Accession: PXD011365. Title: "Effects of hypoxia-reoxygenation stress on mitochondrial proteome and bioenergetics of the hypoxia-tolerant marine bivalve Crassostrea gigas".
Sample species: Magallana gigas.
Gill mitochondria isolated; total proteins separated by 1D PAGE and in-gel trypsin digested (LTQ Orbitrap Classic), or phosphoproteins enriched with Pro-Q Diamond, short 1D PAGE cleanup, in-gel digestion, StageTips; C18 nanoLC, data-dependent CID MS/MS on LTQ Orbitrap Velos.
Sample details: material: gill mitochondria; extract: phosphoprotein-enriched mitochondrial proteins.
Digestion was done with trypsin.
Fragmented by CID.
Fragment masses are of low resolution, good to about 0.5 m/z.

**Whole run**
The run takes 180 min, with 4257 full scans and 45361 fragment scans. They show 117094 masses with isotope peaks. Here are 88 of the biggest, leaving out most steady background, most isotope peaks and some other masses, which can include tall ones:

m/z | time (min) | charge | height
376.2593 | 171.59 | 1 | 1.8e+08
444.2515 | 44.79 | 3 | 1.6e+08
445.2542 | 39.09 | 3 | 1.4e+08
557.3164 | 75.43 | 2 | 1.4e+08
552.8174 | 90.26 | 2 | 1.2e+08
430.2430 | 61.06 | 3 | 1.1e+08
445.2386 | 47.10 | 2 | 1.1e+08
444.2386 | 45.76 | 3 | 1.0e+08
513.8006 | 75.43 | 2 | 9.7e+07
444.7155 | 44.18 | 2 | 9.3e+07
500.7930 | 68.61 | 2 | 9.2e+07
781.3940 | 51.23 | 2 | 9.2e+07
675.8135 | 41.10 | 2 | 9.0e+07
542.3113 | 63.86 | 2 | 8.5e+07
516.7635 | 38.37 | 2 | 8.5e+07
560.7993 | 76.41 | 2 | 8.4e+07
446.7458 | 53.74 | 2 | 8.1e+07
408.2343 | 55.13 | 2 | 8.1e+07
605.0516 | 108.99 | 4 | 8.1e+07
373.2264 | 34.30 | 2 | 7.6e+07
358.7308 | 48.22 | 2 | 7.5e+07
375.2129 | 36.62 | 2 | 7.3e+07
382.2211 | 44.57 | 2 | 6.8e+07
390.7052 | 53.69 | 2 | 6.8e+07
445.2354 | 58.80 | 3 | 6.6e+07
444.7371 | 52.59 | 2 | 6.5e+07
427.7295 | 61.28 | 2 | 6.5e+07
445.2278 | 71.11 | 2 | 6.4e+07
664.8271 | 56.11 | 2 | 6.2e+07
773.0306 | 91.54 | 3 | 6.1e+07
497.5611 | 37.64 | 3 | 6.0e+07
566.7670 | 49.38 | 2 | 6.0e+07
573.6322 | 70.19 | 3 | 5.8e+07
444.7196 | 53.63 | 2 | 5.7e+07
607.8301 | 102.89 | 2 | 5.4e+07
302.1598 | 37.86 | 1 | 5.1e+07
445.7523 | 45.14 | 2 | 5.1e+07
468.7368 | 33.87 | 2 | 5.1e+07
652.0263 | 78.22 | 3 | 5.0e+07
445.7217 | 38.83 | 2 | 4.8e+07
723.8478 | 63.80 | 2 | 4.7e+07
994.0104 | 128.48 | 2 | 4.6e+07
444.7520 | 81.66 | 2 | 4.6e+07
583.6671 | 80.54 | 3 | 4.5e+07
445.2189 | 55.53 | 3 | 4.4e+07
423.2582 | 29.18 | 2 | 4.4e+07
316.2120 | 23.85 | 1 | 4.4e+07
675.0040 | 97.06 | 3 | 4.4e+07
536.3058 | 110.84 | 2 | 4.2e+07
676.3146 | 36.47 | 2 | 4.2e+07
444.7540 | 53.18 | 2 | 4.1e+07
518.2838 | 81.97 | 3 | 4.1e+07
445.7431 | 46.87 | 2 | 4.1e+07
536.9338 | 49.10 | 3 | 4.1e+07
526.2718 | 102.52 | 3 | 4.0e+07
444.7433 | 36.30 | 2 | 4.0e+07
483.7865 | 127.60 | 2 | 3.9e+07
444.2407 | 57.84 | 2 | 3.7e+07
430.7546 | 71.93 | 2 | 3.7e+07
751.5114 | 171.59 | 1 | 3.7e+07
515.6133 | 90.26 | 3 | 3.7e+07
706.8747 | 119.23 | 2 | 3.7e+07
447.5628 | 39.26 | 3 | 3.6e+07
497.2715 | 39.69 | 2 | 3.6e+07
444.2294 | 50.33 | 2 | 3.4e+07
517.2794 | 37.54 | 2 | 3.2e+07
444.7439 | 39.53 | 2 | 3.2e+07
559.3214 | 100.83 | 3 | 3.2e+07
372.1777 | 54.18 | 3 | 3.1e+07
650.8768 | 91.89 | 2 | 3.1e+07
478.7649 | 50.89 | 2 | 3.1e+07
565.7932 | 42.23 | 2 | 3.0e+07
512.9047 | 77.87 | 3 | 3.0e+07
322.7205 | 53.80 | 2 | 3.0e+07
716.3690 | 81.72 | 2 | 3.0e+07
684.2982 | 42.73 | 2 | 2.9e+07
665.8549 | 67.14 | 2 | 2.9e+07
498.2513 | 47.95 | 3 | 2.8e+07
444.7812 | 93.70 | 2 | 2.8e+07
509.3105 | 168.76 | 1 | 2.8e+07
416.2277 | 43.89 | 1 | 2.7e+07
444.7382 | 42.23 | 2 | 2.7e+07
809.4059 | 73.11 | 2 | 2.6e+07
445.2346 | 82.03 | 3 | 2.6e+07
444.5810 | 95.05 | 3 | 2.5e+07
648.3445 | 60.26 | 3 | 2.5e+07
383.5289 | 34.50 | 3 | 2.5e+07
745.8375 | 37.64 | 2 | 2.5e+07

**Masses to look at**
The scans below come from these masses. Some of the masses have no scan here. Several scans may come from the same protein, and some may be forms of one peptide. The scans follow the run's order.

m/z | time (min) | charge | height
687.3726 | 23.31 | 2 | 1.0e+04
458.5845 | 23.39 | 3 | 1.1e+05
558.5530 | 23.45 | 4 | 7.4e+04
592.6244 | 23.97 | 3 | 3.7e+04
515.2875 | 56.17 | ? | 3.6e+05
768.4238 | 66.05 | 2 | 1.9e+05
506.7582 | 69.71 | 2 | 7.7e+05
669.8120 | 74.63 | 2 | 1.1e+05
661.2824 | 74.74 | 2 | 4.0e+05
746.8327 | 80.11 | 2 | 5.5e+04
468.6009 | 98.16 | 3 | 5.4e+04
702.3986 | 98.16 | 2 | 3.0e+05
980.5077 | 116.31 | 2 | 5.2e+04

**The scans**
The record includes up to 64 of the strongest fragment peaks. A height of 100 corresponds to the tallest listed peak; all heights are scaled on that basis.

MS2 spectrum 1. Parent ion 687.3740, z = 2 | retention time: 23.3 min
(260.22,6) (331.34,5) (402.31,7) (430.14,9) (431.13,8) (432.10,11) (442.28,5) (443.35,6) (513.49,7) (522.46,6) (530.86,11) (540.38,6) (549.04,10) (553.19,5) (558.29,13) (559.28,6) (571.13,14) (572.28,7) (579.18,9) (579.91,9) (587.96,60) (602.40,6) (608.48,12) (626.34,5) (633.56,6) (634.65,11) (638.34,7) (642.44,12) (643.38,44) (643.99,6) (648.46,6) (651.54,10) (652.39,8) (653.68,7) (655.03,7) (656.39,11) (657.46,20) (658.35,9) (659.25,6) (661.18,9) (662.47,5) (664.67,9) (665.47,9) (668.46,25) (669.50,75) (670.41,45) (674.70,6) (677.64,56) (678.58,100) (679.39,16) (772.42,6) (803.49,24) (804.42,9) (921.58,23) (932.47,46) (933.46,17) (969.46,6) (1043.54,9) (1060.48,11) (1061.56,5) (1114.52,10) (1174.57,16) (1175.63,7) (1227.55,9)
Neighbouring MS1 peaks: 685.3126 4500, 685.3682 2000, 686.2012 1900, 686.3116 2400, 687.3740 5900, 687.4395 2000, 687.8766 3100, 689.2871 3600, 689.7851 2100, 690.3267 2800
Rank 1: AQNKENSSLAALK, confident, 99%
From: Serine/threonine-protein kinase 10 (CGI_10009786, K1PC81, Magallana gigas)
Peak identities: y2 (260.22); y3 (331.34); y6 (602.40); y8 (803.49); y9 (932.47); y10 (1060.48); y10(2+) (530.86); y11 (1174.57); y11(2+) (587.96); b4 (442.28); b5 (571.13); b7 (772.42); b8(2+) (430.14); b11 (1114.52); b12 (1227.55); b5-H2O (553.19); b10 or y10-NH3 (1043.54); p-H2O(2+) (678.58); b5+i (572.28); y8+i (804.42); y9+i (933.46); y10+i (1061.56); y11+i (1175.63)

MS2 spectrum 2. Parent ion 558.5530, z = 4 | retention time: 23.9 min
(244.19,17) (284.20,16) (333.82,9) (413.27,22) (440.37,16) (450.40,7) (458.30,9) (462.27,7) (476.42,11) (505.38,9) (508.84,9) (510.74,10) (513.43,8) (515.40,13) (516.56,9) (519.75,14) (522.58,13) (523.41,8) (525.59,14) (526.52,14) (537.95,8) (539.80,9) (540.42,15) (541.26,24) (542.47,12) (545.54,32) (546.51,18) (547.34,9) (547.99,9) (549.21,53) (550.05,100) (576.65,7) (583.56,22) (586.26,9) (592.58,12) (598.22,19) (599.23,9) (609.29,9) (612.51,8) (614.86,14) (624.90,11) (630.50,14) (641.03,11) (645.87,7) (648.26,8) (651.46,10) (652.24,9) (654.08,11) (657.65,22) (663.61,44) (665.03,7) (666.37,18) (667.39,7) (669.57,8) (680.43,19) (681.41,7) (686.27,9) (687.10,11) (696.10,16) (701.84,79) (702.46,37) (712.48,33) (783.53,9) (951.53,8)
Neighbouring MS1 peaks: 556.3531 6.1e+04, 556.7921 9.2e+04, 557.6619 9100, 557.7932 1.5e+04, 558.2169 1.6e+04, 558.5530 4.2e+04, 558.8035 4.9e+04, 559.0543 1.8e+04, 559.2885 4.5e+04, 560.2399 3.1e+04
Rank 1: KPEEPVKSEQKPSTPEPVPK, confident, 99%
From: Serine/threonine-protein kinase 10 (CGI_10009786, K1PC81, Magallana gigas)
Peak identities: y2 (244.19); y4 (440.37); y6 (666.37); y9 (951.53); y9(2+) (476.42); y10(2+) (540.42); y13(2+) (712.48); y19(3+) (701.84); b6 (680.43); b10(2+) (576.65); b11(2+) (641.03); b14(2+) (783.53); b18(3+) (663.61); y6-H2O (648.26); y6+i (667.39); b6+i (681.41)

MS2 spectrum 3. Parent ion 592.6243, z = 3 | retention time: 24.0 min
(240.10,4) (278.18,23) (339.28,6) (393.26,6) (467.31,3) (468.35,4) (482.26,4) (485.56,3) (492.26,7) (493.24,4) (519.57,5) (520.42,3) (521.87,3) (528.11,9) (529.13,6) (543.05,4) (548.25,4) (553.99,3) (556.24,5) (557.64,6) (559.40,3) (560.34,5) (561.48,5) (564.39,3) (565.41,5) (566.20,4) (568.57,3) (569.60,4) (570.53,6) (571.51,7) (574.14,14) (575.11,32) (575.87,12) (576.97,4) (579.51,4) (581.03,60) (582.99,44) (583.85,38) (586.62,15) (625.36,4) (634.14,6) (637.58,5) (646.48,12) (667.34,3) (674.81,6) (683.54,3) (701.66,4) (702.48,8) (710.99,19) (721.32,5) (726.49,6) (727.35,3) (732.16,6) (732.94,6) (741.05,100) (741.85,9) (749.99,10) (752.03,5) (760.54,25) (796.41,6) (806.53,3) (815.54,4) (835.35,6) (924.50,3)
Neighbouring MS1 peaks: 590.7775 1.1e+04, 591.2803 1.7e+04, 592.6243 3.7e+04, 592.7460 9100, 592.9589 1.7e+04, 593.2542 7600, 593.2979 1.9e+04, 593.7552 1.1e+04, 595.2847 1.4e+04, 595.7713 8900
Rank 1: QQVEKAEQNQTVDMK, confident, 99%
From: Serine/threonine-protein kinase 10 (CGI_10009786, K1PC81, Magallana gigas)
Peak identities: y2 (278.18); y3 (393.26); y4 (492.26); y6 (721.32); y7 (835.35); y8(2+) (482.26); y11(2+) (646.48); y12(2+) (710.99); y13(2+) (760.54); b9(2+) (528.11); b13(2+) (749.99); b13-H2O(2+) (741.05); p-H2O(3+) (586.62)

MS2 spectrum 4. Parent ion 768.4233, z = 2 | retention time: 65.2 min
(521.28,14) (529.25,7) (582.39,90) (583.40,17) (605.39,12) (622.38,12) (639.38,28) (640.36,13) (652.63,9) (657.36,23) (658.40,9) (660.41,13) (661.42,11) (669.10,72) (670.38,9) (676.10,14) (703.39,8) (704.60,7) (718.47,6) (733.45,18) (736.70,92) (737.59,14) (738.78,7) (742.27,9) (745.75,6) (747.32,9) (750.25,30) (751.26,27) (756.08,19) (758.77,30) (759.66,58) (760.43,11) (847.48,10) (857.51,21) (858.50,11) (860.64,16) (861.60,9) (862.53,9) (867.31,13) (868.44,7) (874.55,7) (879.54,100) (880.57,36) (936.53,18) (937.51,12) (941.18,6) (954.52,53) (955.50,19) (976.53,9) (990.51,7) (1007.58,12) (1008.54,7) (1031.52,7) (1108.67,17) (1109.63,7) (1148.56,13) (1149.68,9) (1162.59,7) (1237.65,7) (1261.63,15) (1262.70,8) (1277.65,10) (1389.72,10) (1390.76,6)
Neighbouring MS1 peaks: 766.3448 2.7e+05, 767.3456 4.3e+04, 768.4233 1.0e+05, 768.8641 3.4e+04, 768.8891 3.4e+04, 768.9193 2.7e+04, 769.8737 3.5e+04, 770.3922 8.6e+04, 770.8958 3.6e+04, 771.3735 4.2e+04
Rank 1: GQLETQPLSPPLQK, confident, 99%
From: NADH-ubiquinone oxidoreductase 75 kDa subunit, mitochondrial (CGI_10021398, K1RIT6, Magallana gigas)
Peak identities: y5 (582.39); y8 (879.54); y9 (1007.58); y10 (1108.67); y11 (1237.65); y12(2+) (676.10); b5 (529.25); b6 (657.36); b9 (954.52); b11 (1148.56); b12 (1261.63); b13 (1389.72); y8-NH3 (862.53); y9-NH3 (990.51); b6-H2O (639.38); b9-H2O (936.53); p-H2O(2+) (759.66); y5+i (583.40); b6+i (658.40); y8+i (880.57); b9+i (955.50); y9+i (1008.54); y10+i (1109.63); b11+i (1149.68); b12+i (1262.70); b13+i (1390.76)

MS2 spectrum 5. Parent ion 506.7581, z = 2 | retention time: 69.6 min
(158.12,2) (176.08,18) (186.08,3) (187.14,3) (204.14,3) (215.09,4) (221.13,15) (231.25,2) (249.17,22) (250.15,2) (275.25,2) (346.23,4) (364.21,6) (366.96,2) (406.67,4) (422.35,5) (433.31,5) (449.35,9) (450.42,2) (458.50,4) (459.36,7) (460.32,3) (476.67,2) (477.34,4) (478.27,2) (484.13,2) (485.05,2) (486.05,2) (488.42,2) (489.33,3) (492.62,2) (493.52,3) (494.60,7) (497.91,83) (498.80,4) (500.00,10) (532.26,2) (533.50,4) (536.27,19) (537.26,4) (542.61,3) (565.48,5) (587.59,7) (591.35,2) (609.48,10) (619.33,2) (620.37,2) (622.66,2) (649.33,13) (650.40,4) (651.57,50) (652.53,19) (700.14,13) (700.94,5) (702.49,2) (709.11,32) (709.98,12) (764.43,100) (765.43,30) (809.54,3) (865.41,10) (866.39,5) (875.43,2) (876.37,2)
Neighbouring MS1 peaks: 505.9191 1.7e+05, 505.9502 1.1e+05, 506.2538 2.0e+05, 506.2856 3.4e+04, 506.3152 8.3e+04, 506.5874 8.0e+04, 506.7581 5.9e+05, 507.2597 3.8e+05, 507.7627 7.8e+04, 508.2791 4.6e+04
Rank 1: FTDINFAGK, confident, 99%
From: NADH-ubiquinone oxidoreductase 75 kDa subunit, mitochondrial (CGI_10021398, K1RIT6, Magallana gigas)
Peak identities: y2 (204.14); y3 (275.25); y4 (422.35); y5 (536.27); y6 (649.33); y7 (764.43); y8 (865.41); y8(2+) (433.31); b2 (249.17); b3 (364.21); b4 (477.34); b5 (591.35); b7 (809.54); b8 (866.39); y2-H2O (186.08); y2-NH3 (187.14); b3-H2O (346.23); b4-H2O (459.36); a2 (221.13); a4 (449.35); p-H2O(2+) (497.91); y5+i (537.26); y6+i (650.40); y7+i (765.43)

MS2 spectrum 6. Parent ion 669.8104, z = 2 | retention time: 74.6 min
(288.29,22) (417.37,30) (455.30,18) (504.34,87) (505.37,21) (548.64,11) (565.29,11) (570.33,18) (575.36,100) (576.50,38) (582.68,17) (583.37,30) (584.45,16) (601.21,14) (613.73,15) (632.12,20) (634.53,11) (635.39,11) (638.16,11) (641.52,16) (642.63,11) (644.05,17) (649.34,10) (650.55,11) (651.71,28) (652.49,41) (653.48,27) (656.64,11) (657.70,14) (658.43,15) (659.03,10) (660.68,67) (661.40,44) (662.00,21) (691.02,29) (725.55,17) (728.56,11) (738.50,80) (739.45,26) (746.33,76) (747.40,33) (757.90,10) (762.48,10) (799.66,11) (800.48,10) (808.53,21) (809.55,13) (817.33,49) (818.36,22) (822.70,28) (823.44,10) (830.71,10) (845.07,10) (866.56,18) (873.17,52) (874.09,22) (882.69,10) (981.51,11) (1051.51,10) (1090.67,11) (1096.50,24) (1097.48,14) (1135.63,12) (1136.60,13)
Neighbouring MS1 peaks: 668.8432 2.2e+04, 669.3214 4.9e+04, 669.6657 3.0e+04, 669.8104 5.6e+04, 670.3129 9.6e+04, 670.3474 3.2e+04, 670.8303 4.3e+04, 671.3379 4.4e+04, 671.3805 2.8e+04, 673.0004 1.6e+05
Rank 1: ELDDQYASELR, confident, 99%
From: a variant or close relative of Serine/threonine-protein kinase 10 (CGI_10009786, K1PC81, Magallana gigas)
Peak identities: y2 (288.29); y3 (417.37); y4 (504.34); y5 (575.36); y6 (738.50); y7 (866.56); y8 (981.51); y9 (1096.50); b5 (601.21); b9 (1051.51); b4-H2O (455.30); b5-H2O (583.37); b6-H2O (746.33); b7-H2O (817.33); a10 (1136.60); p-H2O(2+) (660.68); y4+i (505.37); y5+i (576.50); y6+i (739.45); b6-H2O+i (747.40); y9+i (1097.48)

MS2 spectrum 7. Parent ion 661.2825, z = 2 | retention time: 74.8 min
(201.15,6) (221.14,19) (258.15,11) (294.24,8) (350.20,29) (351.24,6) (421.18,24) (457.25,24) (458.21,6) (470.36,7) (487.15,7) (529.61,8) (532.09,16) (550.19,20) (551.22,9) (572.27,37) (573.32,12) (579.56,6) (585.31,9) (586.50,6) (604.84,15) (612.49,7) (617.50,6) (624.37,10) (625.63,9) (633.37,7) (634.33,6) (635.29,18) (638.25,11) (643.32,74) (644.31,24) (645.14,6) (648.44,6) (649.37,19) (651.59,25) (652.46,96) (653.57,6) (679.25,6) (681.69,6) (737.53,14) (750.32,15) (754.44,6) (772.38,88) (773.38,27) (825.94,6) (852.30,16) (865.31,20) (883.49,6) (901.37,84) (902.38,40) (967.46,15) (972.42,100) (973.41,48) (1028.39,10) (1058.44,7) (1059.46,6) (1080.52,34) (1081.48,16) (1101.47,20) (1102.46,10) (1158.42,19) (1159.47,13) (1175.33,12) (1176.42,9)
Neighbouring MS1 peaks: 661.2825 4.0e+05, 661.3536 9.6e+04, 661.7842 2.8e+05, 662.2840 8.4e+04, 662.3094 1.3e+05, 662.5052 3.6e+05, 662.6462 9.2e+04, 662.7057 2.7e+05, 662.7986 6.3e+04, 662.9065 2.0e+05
Rank 1: YGEAEEAN[+0.9840]YFK, confident, 99%
From: NADH-ubiquinone oxidoreductase 75 kDa subunit, mitochondrial (CGI_10021398, K1RIT6, Magallana gigas)
Peak identities: y2 (294.24); y3 (457.25); y4 (572.27); y5 (643.32); y6 (772.38); y7 (901.37); y8 (972.42); y9 (1101.47); b2 (221.14); b3 (350.20); b4 (421.18); b5 (550.19); b6 (679.25); b7 (750.32); b8 (865.31); b9 (1028.39); b10 (1175.33); y6-H2O (754.44); y7-H2O (883.49); y10 or b10-NH3 (1158.42); p-H2O(2+) (652.46); b3+i (351.24); y3+i (458.21); b5+i (551.22); y4+i (573.32); y5+i (644.31); y6+i (773.38); y7+i (902.38); y8+i (973.41); y9+i (1102.46); b10+i (1176.42)

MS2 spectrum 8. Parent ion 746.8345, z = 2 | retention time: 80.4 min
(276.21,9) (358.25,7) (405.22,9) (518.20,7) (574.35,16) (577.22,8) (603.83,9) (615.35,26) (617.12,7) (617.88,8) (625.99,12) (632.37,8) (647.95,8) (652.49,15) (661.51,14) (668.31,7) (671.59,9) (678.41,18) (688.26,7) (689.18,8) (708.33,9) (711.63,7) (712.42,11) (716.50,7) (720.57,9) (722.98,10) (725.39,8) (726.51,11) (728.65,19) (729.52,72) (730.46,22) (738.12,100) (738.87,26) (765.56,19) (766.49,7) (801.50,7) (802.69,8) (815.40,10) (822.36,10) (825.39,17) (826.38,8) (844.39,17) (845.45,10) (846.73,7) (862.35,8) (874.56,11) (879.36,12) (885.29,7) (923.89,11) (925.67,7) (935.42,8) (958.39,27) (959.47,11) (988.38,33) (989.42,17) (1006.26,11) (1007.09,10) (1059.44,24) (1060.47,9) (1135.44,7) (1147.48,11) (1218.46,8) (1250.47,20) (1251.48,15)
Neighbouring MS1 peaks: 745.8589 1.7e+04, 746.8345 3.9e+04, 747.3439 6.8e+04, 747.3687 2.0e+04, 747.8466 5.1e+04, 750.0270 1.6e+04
Rank 1: LEDFYM[+15.9949]TDSISR, confident, 99%
From: NADH-ubiquinone oxidoreductase 75 kDa subunit, mitochondrial (CGI_10021398, K1RIT6, Magallana gigas)
Peak identities: y5 (577.22); y6 (678.41); y7 (825.39); y8 (988.38); y9 (1135.44); y10 (1250.47); y10(2+) (625.99); b5 (668.31); b6 (815.40); p-H2O(2+) (738.12); y7+i (826.38); y8+i (989.42); y10+i (1251.48)

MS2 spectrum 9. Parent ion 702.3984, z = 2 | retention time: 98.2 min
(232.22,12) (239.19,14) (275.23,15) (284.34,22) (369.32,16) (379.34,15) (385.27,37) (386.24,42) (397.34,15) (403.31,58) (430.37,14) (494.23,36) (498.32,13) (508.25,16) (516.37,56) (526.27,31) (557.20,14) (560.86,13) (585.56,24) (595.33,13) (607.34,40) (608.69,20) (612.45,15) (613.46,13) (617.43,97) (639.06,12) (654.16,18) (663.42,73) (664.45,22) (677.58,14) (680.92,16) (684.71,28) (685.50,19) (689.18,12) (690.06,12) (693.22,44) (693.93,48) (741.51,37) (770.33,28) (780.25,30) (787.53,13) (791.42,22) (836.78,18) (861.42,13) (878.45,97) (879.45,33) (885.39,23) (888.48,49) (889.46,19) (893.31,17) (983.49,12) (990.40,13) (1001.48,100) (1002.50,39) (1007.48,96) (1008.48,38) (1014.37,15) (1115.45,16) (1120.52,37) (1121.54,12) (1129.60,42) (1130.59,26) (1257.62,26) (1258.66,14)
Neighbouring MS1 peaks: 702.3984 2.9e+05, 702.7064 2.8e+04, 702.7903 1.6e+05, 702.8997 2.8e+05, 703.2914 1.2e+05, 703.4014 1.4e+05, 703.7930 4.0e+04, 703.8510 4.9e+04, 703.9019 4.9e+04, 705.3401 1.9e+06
Rank 1: VALLESQFLQQK, confident, 99%
From: Serine/threonine-protein kinase 10 (CGI_10009786, K1PC81, Magallana gigas)
Peak identities: y2 (275.23); y3 (403.31); y4 (516.37); y5 (663.42); y6 (791.42); y7 (878.45); y8 (1007.48); y9 (1120.52); y9(2+) (560.86); y10(2+) (617.43); b4 (397.34); b5 (526.27); b7 (741.51); b8 (888.48); b9 (1001.48); b10 (1129.60); b11 (1257.62); y3-H2O (385.27); y7-NH3 (861.42); b4-H2O (379.34); b5-H2O (508.25); b6-H2O (595.33); b9-H2O (983.49); a4 (369.32); a5 or y4-H2O (498.32); p-H2O(2+) (693.22); y5+i (664.45); y7+i (879.45); b8+i (889.46); b9+i (1002.50); y8+i (1008.48); y9+i (1121.54); b10+i (1130.59); b11+i (1258.66)

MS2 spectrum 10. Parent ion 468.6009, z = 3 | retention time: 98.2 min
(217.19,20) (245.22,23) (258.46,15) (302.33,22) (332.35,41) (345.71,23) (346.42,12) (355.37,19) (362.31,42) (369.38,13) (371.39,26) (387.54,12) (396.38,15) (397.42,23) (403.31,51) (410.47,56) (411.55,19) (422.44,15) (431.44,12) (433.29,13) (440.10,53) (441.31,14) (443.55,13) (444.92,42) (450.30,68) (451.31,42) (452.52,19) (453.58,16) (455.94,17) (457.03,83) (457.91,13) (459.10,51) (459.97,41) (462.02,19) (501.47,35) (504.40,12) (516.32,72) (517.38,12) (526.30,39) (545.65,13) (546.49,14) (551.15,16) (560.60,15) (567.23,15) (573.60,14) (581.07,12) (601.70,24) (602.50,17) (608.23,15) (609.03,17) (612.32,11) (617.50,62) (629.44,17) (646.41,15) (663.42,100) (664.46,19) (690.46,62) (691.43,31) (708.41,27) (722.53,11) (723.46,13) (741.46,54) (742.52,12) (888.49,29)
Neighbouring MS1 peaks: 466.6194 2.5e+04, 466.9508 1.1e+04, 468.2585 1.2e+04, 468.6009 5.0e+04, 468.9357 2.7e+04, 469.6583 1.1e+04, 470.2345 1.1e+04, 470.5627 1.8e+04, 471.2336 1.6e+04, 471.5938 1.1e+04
The same neutral mass as scan 9, at another charge and at about the same time. The peaks in common include scan 9's b5, b7, b8, y3, y4, y5 and y10(2+).
Rank 1: VALLESQFLQQK, confident, 99%
From: Serine/threonine-protein kinase 10 (CGI_10009786, K1PC81, Magallana gigas)
Peak identities: y3 (403.31); y4 (516.32); y5 (663.42); y5(2+) (332.35); y6(2+) (396.38); y7(2+) (440.10); y8(2+) (504.40); y10(2+) (617.50); b5 (526.30); b7 (741.46); b7(2+) (371.39); b8 (888.49); b8(2+) (444.92); b9(2+) (501.47); b11(2+) (629.44); y5-NH3 (646.41); b7-H2O (723.46); b7-H2O(2+) (362.31); y4+i (517.38); y5+i (664.46); b7+i (742.52)

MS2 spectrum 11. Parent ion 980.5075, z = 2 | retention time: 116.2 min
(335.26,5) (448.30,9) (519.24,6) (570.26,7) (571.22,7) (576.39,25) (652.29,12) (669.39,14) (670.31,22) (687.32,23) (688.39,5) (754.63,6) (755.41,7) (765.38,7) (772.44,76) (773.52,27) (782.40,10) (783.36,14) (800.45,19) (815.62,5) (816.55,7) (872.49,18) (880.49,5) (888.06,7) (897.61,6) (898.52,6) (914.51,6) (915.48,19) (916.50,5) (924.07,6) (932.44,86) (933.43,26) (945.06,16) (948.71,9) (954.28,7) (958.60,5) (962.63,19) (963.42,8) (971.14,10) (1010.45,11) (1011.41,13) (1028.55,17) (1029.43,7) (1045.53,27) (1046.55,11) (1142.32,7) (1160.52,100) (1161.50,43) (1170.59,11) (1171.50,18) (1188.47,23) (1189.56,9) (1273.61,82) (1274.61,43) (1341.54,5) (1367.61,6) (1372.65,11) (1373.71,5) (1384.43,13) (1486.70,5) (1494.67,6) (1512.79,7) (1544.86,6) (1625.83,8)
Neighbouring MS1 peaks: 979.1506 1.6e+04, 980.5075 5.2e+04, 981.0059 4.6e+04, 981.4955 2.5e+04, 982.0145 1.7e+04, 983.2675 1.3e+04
Rank 1: SELSGNVIDLC[+57.0215]PVGALTSK, confident, 99%
From: NADH-ubiquinone oxidoreductase 75 kDa subunit, mitochondrial (CGI_10021398, K1RIT6, Magallana gigas)
Peak identities: y3 (335.26); y4 (448.30); y5 (519.24); y6 (576.39); y8 (772.44); y9 (932.44); y10 (1045.53); y11 (1160.52); y12 (1273.61); y13 (1372.65); y14 (1486.70); y17(2+) (872.49); b7 (687.32); b8 (800.45); b9 (915.48); b10 (1028.55); b11 (1188.47); b13 (1384.43); b15 (1512.79); b16 (1625.83); y8-NH3 (755.41); y9-H2O (914.51); b6-H2O (570.26); b6-NH3 (571.22); b7-H2O (669.39); b7-NH3 (670.31); b8-H2O (782.40); b8-NH3 (783.36); b9-NH3 (898.52); b10-H2O (1010.45); b10-NH3 (1011.41); b11-H2O (1170.59); b11-NH3 (1171.50); b13-NH3 (1367.61); b15-H2O (1494.67); b7+i (688.39); y8+i (773.52); b9+i (916.50); y9+i (933.43); b10+i (1029.43); y10+i (1046.55); y11+i (1161.50); b11+i (1189.56); y12+i (1274.61); y13+i (1373.71)

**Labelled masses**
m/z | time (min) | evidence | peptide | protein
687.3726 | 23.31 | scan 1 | AQNKENSSLAALK | Serine/threonine-protein kinase 10 (K1PC81)
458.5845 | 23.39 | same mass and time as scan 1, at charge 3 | AQNKENSSLAALK | Serine/threonine-protein kinase 10 (K1PC81)
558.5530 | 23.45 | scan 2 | KPEEPVKSEQKPSTPEPVPK | Serine/threonine-protein kinase 10 (K1PC81)
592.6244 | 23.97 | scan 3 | QQVEKAEQNQTVDMK | Serine/threonine-protein kinase 10 (K1PC81)
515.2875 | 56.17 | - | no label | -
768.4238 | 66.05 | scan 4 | GQLETQPLSPPLQK | NADH-ubiquinone oxidoreductase 75 kDa subunit, mitochondrial (K1RIT6)
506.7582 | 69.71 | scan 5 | FTDINFAGK | NADH-ubiquinone oxidoreductase 75 kDa subunit, mitochondrial (K1RIT6)
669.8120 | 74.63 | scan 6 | ELDDQYASELR | a variant or close relative of Serine/threonine-protein kinase 10 (K1PC81)
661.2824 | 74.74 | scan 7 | YGEAEEAN[+0.9840]YFK | NADH-ubiquinone oxidoreductase 75 kDa subunit, mitochondrial (K1RIT6)
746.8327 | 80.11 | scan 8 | LEDFYM[+15.9949]TDSISR | NADH-ubiquinone oxidoreductase 75 kDa subunit, mitochondrial (K1RIT6)
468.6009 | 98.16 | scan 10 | VALLESQFLQQK | Serine/threonine-protein kinase 10 (K1PC81)
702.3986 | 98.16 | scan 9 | VALLESQFLQQK | Serine/threonine-protein kinase 10 (K1PC81)
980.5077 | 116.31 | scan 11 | SELSGNVIDLC[+57.0215]PVGALTSK | NADH-ubiquinone oxidoreductase 75 kDa subunit, mitochondrial (K1RIT6)

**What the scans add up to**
- Scans 1, 2, 3, 6, 9 and 10: 5 peptides of Serine/threonine-protein kinase 10 (CGI_10009786, K1PC81, Magallana gigas) or of its close relatives.
- Scans 4, 5, 7, 8 and 11: 5 peptides of NADH-ubiquinone oxidoreductase 75 kDa subunit, mitochondrial (CGI_10021398, K1RIT6, Magallana gigas). These scans cover residues 155-163, 222-240, 662-672 and 683-708 of its 729 residues.